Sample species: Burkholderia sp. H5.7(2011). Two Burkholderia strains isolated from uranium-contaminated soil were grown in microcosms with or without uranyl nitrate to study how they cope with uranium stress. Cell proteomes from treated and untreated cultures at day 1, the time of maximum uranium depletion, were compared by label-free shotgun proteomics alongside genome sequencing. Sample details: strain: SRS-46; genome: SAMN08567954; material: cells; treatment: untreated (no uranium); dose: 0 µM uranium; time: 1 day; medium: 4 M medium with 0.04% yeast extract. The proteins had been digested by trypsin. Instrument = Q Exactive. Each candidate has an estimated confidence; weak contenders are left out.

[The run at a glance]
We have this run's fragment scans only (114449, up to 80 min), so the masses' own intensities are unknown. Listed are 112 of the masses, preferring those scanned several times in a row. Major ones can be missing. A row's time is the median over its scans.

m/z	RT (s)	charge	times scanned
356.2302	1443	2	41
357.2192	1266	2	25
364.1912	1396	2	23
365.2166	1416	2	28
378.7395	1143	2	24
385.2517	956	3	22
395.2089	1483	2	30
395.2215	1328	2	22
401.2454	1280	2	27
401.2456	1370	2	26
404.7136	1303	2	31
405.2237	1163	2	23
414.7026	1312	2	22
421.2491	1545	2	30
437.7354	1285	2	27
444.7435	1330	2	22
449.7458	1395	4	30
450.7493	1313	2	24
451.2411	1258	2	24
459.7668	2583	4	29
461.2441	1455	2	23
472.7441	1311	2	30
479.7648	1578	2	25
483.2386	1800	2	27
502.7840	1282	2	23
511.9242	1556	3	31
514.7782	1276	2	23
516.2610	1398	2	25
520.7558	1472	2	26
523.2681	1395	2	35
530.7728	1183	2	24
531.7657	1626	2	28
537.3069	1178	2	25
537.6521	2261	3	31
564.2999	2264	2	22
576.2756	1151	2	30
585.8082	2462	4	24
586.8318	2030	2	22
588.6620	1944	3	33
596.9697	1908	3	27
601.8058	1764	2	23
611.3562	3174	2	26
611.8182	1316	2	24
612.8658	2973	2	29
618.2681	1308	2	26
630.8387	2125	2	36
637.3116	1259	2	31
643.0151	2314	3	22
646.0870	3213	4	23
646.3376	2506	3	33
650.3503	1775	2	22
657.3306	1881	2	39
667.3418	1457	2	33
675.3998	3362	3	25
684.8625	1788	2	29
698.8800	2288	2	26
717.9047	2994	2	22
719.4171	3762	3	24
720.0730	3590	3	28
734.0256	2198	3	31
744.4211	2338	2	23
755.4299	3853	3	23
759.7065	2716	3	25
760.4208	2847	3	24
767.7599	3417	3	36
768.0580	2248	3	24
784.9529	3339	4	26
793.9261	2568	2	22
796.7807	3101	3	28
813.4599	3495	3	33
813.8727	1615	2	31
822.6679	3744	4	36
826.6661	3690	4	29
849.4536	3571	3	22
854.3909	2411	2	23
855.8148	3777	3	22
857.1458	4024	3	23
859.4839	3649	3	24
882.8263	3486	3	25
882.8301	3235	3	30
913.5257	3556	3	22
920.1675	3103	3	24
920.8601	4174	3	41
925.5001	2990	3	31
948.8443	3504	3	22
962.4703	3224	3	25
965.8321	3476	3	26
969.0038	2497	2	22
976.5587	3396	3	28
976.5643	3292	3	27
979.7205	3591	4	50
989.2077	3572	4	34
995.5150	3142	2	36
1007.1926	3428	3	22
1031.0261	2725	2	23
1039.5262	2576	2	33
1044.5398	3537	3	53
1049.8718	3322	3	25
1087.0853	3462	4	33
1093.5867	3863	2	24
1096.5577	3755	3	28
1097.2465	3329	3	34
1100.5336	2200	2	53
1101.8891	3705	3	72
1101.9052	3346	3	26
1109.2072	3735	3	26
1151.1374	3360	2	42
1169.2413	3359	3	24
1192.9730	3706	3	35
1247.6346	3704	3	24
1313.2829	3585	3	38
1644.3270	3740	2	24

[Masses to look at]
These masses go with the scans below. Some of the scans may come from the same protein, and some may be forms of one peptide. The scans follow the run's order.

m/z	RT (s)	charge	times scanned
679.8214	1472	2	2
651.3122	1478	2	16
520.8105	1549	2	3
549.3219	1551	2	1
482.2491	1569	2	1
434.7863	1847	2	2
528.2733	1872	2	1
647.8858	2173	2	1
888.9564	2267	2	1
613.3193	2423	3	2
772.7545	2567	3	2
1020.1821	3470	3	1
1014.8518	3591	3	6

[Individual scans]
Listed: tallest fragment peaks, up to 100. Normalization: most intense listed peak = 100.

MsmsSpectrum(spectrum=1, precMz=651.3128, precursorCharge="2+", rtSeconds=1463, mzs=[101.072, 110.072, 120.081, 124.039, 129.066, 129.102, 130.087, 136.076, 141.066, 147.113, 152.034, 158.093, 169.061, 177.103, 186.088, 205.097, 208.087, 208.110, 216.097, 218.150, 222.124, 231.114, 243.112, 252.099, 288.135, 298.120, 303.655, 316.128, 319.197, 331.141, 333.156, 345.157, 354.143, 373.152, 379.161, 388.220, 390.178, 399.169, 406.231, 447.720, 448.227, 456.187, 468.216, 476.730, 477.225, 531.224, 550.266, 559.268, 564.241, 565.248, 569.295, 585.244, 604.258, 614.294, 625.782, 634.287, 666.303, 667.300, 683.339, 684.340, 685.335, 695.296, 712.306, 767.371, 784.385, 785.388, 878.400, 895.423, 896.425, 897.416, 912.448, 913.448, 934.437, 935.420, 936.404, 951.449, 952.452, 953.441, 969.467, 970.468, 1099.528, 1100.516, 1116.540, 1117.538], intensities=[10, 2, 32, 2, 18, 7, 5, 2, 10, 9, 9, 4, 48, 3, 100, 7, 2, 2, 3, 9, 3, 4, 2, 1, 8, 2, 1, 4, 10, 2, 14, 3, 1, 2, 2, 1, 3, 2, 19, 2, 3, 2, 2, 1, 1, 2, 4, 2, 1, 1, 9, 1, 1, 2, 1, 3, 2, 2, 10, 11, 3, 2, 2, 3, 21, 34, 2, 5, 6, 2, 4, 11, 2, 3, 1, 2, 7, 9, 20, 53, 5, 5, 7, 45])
Rank 1: GQFGQTNYSTAK 99%
Source protein: 3-ketoacyl-ACP reductase (C5615_35465, A0A2S8I2H5, Burkholderia cepacia)
Fragment annotation: {"Imm-Q": 101.072, "Imm-F": 120.081, "y1-H2O+": 129.102, "y1-NH3+": 130.087, "Imm-Y": 136.076, "y1+": 147.113, "a2+": 158.093, "b2-NH3+": 169.061, "internal-FG-CO": 177.103, "b2+": 186.088, "internal-FG": 205.097, "internal-TN": 216.097, "y2+": 218.150, "b3-NH3+": 316.128, "y3+": 319.197, "b3+": 333.156, "b4-NH3+": 373.152, "internal-TNY": 379.161, "y4-H2O+": 388.220, "b4+": 390.178, "y4+": 406.231, "y8-H2O++": 447.720, "y5+": 569.295, "y6+": 683.339, "y7+": 784.385, "y8-NH3+": 895.423, "y8+": 912.448, "y9-H2O+": 951.449, "y9+": 969.467, "y10+": 1116.540}

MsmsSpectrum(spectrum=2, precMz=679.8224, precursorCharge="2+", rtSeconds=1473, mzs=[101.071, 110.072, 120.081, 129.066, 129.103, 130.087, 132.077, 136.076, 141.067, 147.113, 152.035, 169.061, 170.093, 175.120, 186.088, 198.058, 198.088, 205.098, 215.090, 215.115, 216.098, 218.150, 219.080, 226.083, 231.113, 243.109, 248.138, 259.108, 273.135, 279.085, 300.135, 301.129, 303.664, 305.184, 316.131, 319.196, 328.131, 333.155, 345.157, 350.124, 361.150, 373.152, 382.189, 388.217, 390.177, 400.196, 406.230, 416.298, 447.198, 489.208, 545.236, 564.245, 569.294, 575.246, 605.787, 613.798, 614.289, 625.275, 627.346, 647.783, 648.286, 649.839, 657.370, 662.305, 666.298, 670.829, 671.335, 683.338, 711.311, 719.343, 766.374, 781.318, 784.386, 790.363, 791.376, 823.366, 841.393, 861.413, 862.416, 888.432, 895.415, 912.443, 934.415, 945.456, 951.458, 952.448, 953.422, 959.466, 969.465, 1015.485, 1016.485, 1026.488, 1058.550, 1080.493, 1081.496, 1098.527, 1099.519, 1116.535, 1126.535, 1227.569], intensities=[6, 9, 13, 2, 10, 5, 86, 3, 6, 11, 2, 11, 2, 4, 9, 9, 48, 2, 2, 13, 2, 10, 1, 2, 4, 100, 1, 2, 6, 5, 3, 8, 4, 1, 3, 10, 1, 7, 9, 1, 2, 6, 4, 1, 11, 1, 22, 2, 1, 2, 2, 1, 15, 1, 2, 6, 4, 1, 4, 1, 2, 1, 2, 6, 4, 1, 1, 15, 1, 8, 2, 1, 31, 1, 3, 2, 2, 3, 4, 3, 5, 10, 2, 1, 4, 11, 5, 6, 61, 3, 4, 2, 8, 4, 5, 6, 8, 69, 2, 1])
Against scan 1, the neutral mass is about 57.02 Da heavier. Recurring here: scan 1's y3+, y4+, y5+, y6+, y7+, y8+, y9+ and y10+. Moved by the same mass: scan 1's b2+ to 243.109, b3+ to 390.177, b4+ to 447.198.
Rank 1: (cam)-GQFGQTNYSTAK 60%
Source protein: 3-ketoacyl-ACP reductase (C5615_35465, A0A2S8I2H5, Burkholderia cepacia), if the peptide is right
Fragment annotation: {"Imm-Q": 101.071, "Imm-F": 120.081, "y1-H2O+": 129.103, "y1-NH3+": 130.087, "Imm-Y": 136.076, "y1+": 147.113, "internal-GQ": 186.088, "internal-TN-H2O": 198.088, "internal-FG": 205.098, "a2+": 215.115, "internal-TN": 216.098, "y2+": 218.150, "b2-NH3+": 226.083, "b2+": 243.109, "y3+": 319.196, "internal-QFG": 333.155, "b3-NH3+": 373.152, "y4-H2O+": 388.217, "b3+": 390.177, "y4+": 406.230, "b4+": 447.198, "y5+": 569.294, "y11-H2O++": 613.798, "y11-NH3++": 614.289, "y6+": 683.338, "y7-H2O+": 766.374, "y7+": 784.386, "y8-NH3+": 895.415, "y8+": 912.443, "y9-H2O+": 951.458, "y9+": 969.465, "y10-H2O+": 1098.527, "y10+": 1116.535, "y11-NH3+": 1227.569}

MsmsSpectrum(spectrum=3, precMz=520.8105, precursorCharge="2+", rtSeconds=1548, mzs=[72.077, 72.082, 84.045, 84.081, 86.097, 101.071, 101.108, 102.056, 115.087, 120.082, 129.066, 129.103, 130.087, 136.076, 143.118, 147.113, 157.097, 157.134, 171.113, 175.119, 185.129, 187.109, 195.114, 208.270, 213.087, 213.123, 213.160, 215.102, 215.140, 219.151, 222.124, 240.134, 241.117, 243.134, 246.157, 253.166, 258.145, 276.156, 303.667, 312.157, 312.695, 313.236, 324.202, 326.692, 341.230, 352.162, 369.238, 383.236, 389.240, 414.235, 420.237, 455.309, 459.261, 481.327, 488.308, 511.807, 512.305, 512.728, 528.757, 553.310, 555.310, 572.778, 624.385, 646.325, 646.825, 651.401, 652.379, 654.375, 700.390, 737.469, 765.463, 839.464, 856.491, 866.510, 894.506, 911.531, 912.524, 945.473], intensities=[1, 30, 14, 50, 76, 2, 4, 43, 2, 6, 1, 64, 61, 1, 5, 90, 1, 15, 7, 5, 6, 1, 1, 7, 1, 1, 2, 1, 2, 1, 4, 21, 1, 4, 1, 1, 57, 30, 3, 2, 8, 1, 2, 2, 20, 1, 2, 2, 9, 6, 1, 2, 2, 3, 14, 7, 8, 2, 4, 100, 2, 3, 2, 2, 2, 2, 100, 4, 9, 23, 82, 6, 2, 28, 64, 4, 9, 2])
Rank 1: AIRPDVLEK 99%
Source protein: 3-ketoacyl-ACP reductase (C5615_35465, A0A2S8I2H5, Burkholderia cepacia)
Fragment annotation: {"Imm-V": 72.082, "Imm-E-H2O": 84.045, "Imm-K-NH3": 84.081, "Imm-L/I": 86.097, "Imm-K": 101.108, "Imm-E": 102.056, "y1-H2O+": 129.103, "y1-NH3+": 130.087, "y1+": 147.113, "a2+": 157.134, "b2+": 185.129, "internal-DV-CO": 187.109, "internal-PD": 213.087, "internal-VL": 213.160, "internal-DV": 215.102, "internal-LE-CO": 215.140, "internal-LE": 243.134, "y2-H2O+": 258.145, "y2+": 276.156, "internal-PDV": 312.157, "a3+": 313.236, "b3-NH3+": 324.202, "b6++": 326.692, "b3+": 341.230, "b7++": 383.236, "y3+": 389.240, "y7-NH3++": 420.237, "y4+": 488.308, "precursor-H2O++": 511.807, "precursor-H2O++ isotope": 512.305, "b5+": 553.310, "a6+": 624.385, "b6+": 652.379, "y6+": 700.390, "a7+": 737.469, "b7+": 765.463, "y7-NH3+": 839.464, "y7+": 856.491, "a8+": 866.510, "b8+": 894.506}

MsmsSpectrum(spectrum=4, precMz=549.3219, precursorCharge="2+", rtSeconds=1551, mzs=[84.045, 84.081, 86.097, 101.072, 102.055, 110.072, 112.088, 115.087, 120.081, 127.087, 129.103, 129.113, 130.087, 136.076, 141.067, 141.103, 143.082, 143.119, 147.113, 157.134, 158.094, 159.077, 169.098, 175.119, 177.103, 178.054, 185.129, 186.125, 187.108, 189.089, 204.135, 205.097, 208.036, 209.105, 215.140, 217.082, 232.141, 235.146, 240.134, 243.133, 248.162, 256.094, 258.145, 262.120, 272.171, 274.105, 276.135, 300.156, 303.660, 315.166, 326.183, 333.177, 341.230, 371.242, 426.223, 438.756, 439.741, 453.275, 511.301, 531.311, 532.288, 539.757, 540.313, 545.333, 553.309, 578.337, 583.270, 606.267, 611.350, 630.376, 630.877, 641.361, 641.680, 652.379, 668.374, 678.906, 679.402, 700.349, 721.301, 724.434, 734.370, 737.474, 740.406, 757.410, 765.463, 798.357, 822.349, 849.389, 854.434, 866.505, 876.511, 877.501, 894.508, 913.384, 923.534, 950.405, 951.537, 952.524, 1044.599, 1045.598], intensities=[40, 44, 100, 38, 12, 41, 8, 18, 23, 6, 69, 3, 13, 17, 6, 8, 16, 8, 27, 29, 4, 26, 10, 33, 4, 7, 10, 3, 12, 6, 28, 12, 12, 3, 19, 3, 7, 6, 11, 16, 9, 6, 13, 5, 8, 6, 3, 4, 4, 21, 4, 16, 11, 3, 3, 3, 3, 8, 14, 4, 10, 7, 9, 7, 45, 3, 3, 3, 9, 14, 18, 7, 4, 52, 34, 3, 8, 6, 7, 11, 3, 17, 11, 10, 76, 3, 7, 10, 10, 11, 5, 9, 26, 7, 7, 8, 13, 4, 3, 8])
Relative to scan 3, this peptide measures about 57.02 Da heavier. Recurring here: scan 3's b2+, b3+, b5+, b6+, b7+ and y1+. Moved by the same mass: that scan's y2+ to 333.177, y4+ to 545.333, y6+ to 757.410.
Rank 1: AIRPDVLE(cam)K 75%
Source protein: 3-ketoacyl-ACP reductase (C5615_35465, A0A2S8I2H5, Burkholderia cepacia), if the peptide is right
Fragment annotation: {"Imm-K-NH3": 84.081, "Imm-L/I": 86.097, "Imm-R-NH3": 112.088, "y1-H2O+": 129.103, "Imm-R": 129.113, "y1-NH3+": 130.087, "y1+": 147.113, "a2+": 157.134, "b2+": 185.129, "y2-H2O+": 315.166, "y2+": 333.177, "b3+": 341.230, "precursor-H2O++": 540.313, "y4+": 545.333, "b5+": 553.309, "b6+": 652.379, "y6+": 757.410, "b7+": 765.463}

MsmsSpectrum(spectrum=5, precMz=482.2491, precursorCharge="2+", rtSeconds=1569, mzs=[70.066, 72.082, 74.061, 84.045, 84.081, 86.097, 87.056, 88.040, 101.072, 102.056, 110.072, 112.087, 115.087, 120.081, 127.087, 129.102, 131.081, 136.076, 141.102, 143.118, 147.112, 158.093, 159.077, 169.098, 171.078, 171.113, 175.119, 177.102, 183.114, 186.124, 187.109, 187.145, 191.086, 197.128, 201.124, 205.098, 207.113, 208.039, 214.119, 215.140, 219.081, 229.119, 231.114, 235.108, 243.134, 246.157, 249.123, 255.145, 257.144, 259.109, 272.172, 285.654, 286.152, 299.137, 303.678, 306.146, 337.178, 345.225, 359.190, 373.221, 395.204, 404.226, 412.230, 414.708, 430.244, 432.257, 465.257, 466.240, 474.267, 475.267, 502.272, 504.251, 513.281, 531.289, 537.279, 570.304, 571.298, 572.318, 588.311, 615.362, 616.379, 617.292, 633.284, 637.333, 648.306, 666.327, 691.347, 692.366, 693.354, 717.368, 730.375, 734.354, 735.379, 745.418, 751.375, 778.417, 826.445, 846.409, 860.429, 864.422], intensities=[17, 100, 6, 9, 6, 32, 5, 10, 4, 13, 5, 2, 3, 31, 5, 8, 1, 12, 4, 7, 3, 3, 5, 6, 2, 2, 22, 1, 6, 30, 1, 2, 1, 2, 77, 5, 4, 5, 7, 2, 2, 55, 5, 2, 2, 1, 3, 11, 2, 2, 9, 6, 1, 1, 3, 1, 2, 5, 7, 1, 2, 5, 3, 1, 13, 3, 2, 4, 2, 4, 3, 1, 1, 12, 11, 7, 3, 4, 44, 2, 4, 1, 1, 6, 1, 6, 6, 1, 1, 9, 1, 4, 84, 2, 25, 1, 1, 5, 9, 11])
Rank 1: VEFGTGTPR 99%
Source protein: Flagellar brake protein YcgR (ycgR, A0A1R1J6E0, Burkholderia ubonensis)
Fragment annotation: {"Imm-P": 70.066, "Imm-V": 72.082, "Imm-T": 74.061, "Imm-E-H2O": 84.045, "Imm-E": 102.056, "Imm-R-NH3": 112.087, "Imm-F": 120.081, "internal-GT-CO": 131.081, "y1-NH3+": 158.093, "internal-GT": 159.077, "y1+": 175.119, "internal-FG-CO": 177.102, "a2+": 201.124, "internal-FG": 205.098, "y4-NH3++": 207.113, "b2+": 229.119, "y2-NH3+": 255.145, "y5-H2O++": 257.144, "y2+": 272.172, "y6-H2O++": 285.654, "internal-FGT": 306.146, "y7-H2O++": 359.190, "y3+": 373.221, "y4-H2O+": 412.230, "y4+": 430.244, "y5-H2O+": 513.281, "y5+": 531.289, "y6-H2O+": 570.304, "y6+": 588.311, "y7-H2O+": 717.368, "y7+": 735.379, "y8-H2O+": 846.409, "y8+": 864.422}

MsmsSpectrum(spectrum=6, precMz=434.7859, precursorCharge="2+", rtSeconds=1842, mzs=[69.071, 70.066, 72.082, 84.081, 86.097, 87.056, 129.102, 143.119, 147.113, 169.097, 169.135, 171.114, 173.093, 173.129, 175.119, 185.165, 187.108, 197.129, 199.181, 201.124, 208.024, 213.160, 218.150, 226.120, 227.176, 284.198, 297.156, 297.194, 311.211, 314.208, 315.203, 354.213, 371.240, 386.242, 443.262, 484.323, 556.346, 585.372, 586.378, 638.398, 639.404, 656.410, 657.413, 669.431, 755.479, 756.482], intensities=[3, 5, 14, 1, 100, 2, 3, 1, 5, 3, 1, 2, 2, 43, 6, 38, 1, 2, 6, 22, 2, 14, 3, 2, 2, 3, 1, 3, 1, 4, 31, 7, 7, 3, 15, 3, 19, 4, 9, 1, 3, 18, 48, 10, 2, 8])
Rank 1: IVATIPVR 95%
Source protein: 3-ketoacyl-ACP reductase (C5615_35465, A0A2S8I2H5, Burkholderia cepacia)
Fragment annotation: {"Imm-P": 70.066, "Imm-V": 72.082, "Imm-L/I": 86.097, "internal-VA-CO": 143.119, "internal-PV-CO": 169.135, "internal-VA": 171.114, "internal-AT": 173.093, "y1+": 175.119, "a2+": 185.165, "internal-PV": 197.129, "b2+": 213.160, "b3+": 284.198, "y3-NH3+": 354.213, "y3+": 371.240, "y4+": 484.323, "y5+": 585.372, "y6-H2O+": 638.398, "y6+": 656.410, "y7+": 755.479}
Likely co-fragmented peptide: SLILGAPAK (2+, m/z 435.28): y1+ 147.113, b2+ 201.124, y2+ 218.150, b3+ 314.208, y3+ 315.203, y4+ 386.242, y5+ 443.262, y6+ 556.346, y7+ 669.431

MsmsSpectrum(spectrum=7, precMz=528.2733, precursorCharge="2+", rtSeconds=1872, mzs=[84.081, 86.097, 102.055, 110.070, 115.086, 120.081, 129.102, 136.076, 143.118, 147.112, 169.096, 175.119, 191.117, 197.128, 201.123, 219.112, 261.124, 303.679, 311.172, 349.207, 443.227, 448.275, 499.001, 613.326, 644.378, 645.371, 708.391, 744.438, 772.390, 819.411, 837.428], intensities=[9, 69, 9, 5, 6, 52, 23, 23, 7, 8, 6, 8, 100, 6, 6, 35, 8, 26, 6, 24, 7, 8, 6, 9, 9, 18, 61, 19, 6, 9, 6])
Rank 1: AFEPYVTTK 99%
Source protein: histidine kinase (VL15_08065, A0A0J5XD54, Burkholderia cepacia)
Fragment annotation: {"Imm-K-NH3": 84.081, "Imm-E": 102.055, "Imm-F": 120.081, "y1-H2O+": 129.102, "Imm-Y": 136.076, "y1+": 147.112, "a2+": 191.117, "internal-VT": 201.123, "b2+": 219.112, "internal-PY": 261.124, "y3+": 349.207, "y4+": 448.275, "y6+": 708.391, "y7+": 837.428}

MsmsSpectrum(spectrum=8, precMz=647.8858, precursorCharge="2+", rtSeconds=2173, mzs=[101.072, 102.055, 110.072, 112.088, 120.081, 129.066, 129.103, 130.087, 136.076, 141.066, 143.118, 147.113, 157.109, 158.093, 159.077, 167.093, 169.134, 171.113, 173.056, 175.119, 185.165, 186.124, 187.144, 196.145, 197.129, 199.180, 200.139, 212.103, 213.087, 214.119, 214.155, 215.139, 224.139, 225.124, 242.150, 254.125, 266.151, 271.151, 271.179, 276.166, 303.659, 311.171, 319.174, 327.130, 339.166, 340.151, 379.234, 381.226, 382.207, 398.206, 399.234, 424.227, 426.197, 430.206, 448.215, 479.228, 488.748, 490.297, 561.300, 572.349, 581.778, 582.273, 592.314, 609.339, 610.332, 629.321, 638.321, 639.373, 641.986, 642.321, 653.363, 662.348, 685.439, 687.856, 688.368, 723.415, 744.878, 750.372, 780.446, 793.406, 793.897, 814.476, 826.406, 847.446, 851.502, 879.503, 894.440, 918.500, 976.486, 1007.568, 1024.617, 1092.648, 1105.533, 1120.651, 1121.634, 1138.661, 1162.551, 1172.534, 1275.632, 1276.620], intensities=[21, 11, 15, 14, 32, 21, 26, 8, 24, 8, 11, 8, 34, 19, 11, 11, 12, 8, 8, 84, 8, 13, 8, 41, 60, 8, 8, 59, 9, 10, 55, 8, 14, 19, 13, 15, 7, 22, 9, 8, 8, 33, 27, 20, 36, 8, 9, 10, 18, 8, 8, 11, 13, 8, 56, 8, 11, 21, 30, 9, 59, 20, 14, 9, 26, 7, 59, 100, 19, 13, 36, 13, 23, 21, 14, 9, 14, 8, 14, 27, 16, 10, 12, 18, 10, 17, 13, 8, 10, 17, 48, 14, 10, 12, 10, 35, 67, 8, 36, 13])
Rank 1: RNPLEIGVQLR 99%
Source protein: Flagellar brake protein YcgR (ycgR, A0A1R1J6E0, Burkholderia ubonensis)
Fragment annotation: {"Imm-Q": 101.072, "Imm-E": 102.055, "Imm-R-NH3": 112.088, "y1-H2O+": 157.109, "y1-NH3+": 158.093, "y1+": 175.119, "b2-NH3+": 254.125, "b2+": 271.151, "y2-NH3+": 271.179, "b7-NH3++": 382.207, "y3-NH3+": 399.234, "y5+": 572.349, "b5-H2O+": 592.314, "b5+": 610.332, "precursor-NH3++": 639.373, "y6+": 685.439, "b6+": 723.415, "b7+": 780.446, "y7+": 814.476, "b8+": 879.503, "b9+": 1007.568, "y9+": 1024.617, "a10+": 1092.648, "b10+": 1120.651, "y10-NH3+": 1121.634, "y10+": 1138.661}

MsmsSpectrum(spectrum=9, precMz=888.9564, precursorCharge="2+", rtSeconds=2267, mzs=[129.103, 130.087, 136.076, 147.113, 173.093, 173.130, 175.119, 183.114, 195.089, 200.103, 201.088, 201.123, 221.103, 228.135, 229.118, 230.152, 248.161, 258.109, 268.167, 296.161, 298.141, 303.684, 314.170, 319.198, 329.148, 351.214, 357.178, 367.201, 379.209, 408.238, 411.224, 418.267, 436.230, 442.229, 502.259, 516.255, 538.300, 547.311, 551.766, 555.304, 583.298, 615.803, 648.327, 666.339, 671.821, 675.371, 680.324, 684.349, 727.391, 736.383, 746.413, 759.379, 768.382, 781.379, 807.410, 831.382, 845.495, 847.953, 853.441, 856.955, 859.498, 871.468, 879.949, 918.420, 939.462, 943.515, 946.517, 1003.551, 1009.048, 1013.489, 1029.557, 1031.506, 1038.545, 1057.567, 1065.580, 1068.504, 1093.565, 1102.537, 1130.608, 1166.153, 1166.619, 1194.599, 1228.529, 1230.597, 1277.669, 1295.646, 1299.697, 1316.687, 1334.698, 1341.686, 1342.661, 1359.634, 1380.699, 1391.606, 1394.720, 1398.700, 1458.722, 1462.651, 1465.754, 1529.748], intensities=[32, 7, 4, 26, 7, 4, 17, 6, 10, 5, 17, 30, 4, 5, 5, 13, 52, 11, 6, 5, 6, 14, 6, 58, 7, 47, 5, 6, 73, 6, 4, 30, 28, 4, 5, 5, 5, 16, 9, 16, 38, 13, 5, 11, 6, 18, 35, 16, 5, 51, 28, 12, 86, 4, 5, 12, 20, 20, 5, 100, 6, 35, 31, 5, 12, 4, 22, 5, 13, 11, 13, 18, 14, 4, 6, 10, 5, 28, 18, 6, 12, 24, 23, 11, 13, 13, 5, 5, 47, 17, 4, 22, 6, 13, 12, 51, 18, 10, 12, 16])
Rank 1: AGIHGFTM(ox)SLAQEVATK 99%
Source protein: 3-ketoacyl-ACP reductase (C5615_35465, A0A2S8I2H5, Burkholderia cepacia)
Fragment annotation: {"y1-H2O+": 129.103, "y1-NH3+": 130.087, "y1+": 147.113, "internal-AT": 173.093, "internal-SL-CO": 173.130, "internal-SL-H2O": 183.114, "internal-HG": 195.089, "internal-AQ": 200.103, "internal-SL": 201.123, "internal-EV": 229.118, "y2-H2O+": 230.152, "y2+": 248.161, "internal-QE": 258.109, "y3+": 319.198, "internal-AQE": 329.148, "a4+": 351.214, "internal-QEV": 357.178, "b4+": 379.209, "a5+": 408.238, "y4+": 418.267, "b5+": 436.230, "internal-LAQE": 442.229, "b10++": 516.255, "y5+": 547.311, "b11++": 551.766, "a6+": 555.304, "b6+": 583.298, "b12++": 615.803, "b7-H2O+": 666.339, "b13-NH3++": 671.821, "y6+": 675.371, "b13++": 680.324, "b7+": 684.349, "y14-CH4SO++": 736.383, "y7+": 746.413, "y14-H2O++": 759.379, "y14++": 768.382, "b8+": 831.382, "y16++": 853.441, "precursor-CH4SO++": 856.955, "y8+": 859.498, "precursor-H2O++": 879.949, "b9+": 918.420, "y9+": 946.517, "b10-H2O+": 1013.489, "y10-CH4SO+": 1029.557, "b10+": 1031.506, "b11-CH4SO+": 1038.545, "y10+": 1093.565, "b11+": 1102.537, "y11-CH4SO+": 1130.608, "y11+": 1194.599, "b12+": 1230.597, "b13-CH4SO+": 1295.646, "y13-CH4SO+": 1334.698, "y12+": 1341.686, "b13+": 1359.634, "y13-H2O+": 1380.699, "b14-CH4SO+": 1394.720, "y13+": 1398.700, "b14+": 1458.722, "b15-CH4SO+": 1465.754, "b15+": 1529.748}

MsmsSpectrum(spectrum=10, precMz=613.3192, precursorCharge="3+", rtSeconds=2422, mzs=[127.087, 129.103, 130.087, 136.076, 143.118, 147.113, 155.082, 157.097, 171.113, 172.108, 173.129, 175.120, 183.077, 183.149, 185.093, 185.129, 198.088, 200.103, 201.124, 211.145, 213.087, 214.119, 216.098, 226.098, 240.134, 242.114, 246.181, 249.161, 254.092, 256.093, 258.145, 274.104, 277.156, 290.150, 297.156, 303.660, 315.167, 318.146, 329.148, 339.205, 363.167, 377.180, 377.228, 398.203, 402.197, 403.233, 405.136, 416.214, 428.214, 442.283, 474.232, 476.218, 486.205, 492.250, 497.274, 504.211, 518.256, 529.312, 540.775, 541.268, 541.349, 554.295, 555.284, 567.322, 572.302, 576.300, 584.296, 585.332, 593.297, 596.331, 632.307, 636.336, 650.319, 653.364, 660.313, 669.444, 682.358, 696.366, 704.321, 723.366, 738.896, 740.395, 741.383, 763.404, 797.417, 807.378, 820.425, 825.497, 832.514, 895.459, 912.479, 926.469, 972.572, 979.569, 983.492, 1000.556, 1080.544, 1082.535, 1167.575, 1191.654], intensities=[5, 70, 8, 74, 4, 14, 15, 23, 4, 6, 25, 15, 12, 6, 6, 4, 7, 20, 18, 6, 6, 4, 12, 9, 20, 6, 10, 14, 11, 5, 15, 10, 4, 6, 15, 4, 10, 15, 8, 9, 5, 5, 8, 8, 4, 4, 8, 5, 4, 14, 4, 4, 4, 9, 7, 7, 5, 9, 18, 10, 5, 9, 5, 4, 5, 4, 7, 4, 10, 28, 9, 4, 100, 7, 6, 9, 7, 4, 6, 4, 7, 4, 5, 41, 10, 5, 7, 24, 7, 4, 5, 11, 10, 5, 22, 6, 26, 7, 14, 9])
Rank 1: GVTVNTVSPGYIGTDMVK 99%
Source protein: 3-ketoacyl-ACP reductase (C5615_35465, A0A2S8I2H5, Burkholderia cepacia)
Fragment annotation: {"internal-PG-CO": 127.087, "a2+": 129.103, "y1-NH3+": 130.087, "Imm-Y": 136.076, "internal-IG-CO": 143.118, "y1+": 147.113, "internal-PG": 155.082, "b2+": 157.097, "internal-IG": 171.113, "internal-VT-CO": 173.129, "internal-SP": 185.093, "internal-NT-H2O": 198.088, "internal-VT": 201.124, "internal-VN": 214.119, "internal-NT": 216.098, "b3-H2O+": 240.134, "internal-SPG": 242.114, "y2+": 246.181, "internal-YI-CO": 249.161, "internal-GTD-H2O": 256.093, "b3+": 258.145, "internal-GTD": 274.104, "internal-YI": 277.156, "y5++": 297.156, "internal-TVN": 315.167, "internal-PGY": 318.146, "b4-H2O+": 339.205, "y3+": 377.228, "internal-NTVS": 402.197, "internal-TVNT": 416.214, "y4-H2O+": 474.232, "y4+": 492.250, "y10++": 540.775, "b6-H2O+": 554.295, "b6-NH3+": 555.284, "b6+": 572.302, "y11++": 584.296, "y5+": 593.297, "y6-H2O+": 632.307, "y6+": 650.319, "b7-H2O+": 653.364, "b8-H2O+": 740.395, "y7+": 763.404, "b10-NH3+": 895.459, "b10+": 912.479, "y8+": 926.469, "y9+": 983.492, "y10+": 1080.544, "y11+": 1167.575}
Likely co-fragmented peptide: AQYLGDPDFYKVPVAR (3+, m/z 613.65): y1+ 175.120, b2+ 200.103, b3+ 363.167, y5+ 541.349, y6+ 669.444, y8+ 979.569, y10+ 1191.654

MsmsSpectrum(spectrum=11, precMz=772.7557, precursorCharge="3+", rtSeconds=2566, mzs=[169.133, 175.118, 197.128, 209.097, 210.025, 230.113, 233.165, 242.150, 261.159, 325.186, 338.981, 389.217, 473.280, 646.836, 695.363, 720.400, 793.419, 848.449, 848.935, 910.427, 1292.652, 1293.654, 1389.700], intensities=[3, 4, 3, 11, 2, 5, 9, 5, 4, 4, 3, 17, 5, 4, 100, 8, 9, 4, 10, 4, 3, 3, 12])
Rank 1: FLQLTQPVPPTLAHNADAVQR 90%
Source protein: histidine kinase (VL15_08065, A0A0J5XD54, Burkholderia cepacia)
Fragment annotation: {"internal-PV-CO": 169.133, "y1+": 175.118, "internal-PV": 197.128, "internal-TQ": 230.113, "a2+": 233.165, "internal-LQ": 242.150, "b2+": 261.159, "internal-QPV": 325.186, "b3+": 389.217, "y4+": 473.280, "y12++": 646.836, "y13++": 695.363, "y15++": 793.419, "y16-H2O++": 848.449, "y16-NH3++": 848.935}

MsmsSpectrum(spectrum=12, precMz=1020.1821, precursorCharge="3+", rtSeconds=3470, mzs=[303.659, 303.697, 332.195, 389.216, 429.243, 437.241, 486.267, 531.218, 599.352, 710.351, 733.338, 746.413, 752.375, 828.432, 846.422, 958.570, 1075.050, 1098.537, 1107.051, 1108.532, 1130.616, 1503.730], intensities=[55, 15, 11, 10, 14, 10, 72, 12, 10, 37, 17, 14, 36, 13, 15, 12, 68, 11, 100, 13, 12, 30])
Rank 1: GSADAFLALPPIEC(cam)LPM(ox)EGDVLFLGPQGK 90%
Source protein: DNA-binding protein (VL15_06250, A0A0J6A5Y9, Burkholderia cepacia)
Fragment annotation: {"y3+": 332.195, "y4+": 429.243, "internal-PPIE": 437.241, "y5+": 486.267, "b6-H2O+": 531.218, "y6+": 599.352, "internal-PPIEC(cam)L": 710.351, "b8+": 733.338, "y7+": 746.413, "y14++": 752.375, "b9-H2O+": 828.432, "b9+": 846.422, "y9+": 958.570, "y20-CH4SO++": 1075.050, "y20-NH3++": 1098.537, "y20++": 1107.051, "y11+": 1130.616, "y14+": 1503.730}

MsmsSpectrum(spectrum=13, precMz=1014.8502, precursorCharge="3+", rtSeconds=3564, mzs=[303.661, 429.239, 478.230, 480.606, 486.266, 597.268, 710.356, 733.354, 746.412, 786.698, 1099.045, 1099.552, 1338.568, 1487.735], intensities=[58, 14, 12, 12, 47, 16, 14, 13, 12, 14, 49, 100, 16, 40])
Compared with scan 12, this peptide measures about 16.00 Da lighter. Shared peaks include scan 12's b8+, y4+, y5+ and y7+. Shifted by that mass, divided by the ion's charge: that scan's y14+ to 1487.735, y20++ to 1099.045.
Rank 1: GSADAFLALPPIEC(cam)LPMEGDVLFLGPQGK 60%
Source protein: DNA-binding protein (VL15_06250, A0A0J6A5Y9, Burkholderia cepacia), if the peptide is right
Fragment annotation: {"y4+": 429.239, "y5+": 486.266, "internal-PPIEC(cam)": 597.268, "b8+": 733.354, "y7+": 746.412, "y20++": 1099.045, "y20++ isotope": 1099.552, "y14+": 1487.735}

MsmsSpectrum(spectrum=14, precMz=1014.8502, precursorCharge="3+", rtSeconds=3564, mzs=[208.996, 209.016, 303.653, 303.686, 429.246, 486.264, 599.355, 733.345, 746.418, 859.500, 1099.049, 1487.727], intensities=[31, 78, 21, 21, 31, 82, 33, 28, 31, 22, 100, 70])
Relative to scan 12, the neutral mass is about 16.00 Da lighter. Shared peaks include that scan's b8+, y4+, y5+, y6+ and y7+. Shifted by that mass, divided by the ion's charge: scan 12's y14+ to 1487.727, y20++ to 1099.049.
Rank 1: GSADAFLALPPIEC(cam)LPMEGDVLFLGPQGK 90%
Source protein: DNA-binding protein (VL15_06250, A0A0J6A5Y9, Burkholderia cepacia)
Fragment annotation: {"y4+": 429.246, "y5+": 486.264, "y6+": 599.355, "b8+": 733.345, "y7+": 746.418, "y8+": 859.500, "y20++": 1099.049, "y14+": 1487.727}

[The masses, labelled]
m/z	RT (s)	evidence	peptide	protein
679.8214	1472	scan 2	(cam)-GQFGQTNYSTAK (uncertain)	3-ketoacyl-ACP reductase (A0A2S8I2H5), if the peptide is right
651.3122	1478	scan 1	GQFGQTNYSTAK	3-ketoacyl-ACP reductase (A0A2S8I2H5)
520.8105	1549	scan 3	AIRPDVLEK	3-ketoacyl-ACP reductase (A0A2S8I2H5)
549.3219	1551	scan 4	AIRPDVLE(cam)K (uncertain)	3-ketoacyl-ACP reductase (A0A2S8I2H5), if the peptide is right
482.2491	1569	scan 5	VEFGTGTPR	ycgR
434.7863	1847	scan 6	IVATIPVR	3-ketoacyl-ACP reductase (A0A2S8I2H5)
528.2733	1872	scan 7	AFEPYVTTK	histidine kinase (A0A0J5XD54)
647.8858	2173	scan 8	RNPLEIGVQLR	ycgR
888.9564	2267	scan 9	AGIHGFTM(ox)SLAQEVATK	3-ketoacyl-ACP reductase (A0A2S8I2H5)
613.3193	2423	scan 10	GVTVNTVSPGYIGTDMVK	3-ketoacyl-ACP reductase (A0A2S8I2H5)
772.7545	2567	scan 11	FLQLTQPVPPTLAHNADAVQR	histidine kinase (A0A0J5XD54)
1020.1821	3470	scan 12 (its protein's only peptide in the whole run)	GSADAFLALPPIEC(cam)LPM(ox)EGDVLFLGPQGK	DNA-binding protein (A0A0J6A5Y9) (rests on one peptide)
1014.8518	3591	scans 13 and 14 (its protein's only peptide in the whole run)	GSADAFLALPPIEC(cam)LPMEGDVLFLGPQGK	DNA-binding protein (A0A0J6A5Y9) (rests on one peptide)

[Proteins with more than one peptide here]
- Scans 1, 3, 6, 9 and 10: 5 peptides of 3-ketoacyl-ACP reductase (C5615_35465, A0A2S8I2H5, Burkholderia cepacia). These scans cover residues 146-209 of its 246 residues. Scans 2 and 4 may belong here too.
- Scans 5 and 8: 2 peptides of Flagellar brake protein YcgR (ycgR, A0A1R1J6E0, Burkholderia ubonensis). These scans cover residues 23-33 and 96-104 of its 251 residues.
- Scans 7 and 11: 2 peptides of histidine kinase (VL15_08065, A0A0J5XD54, Burkholderia cepacia). These scans cover residues 275-295 and 723-731 of its 805 residues.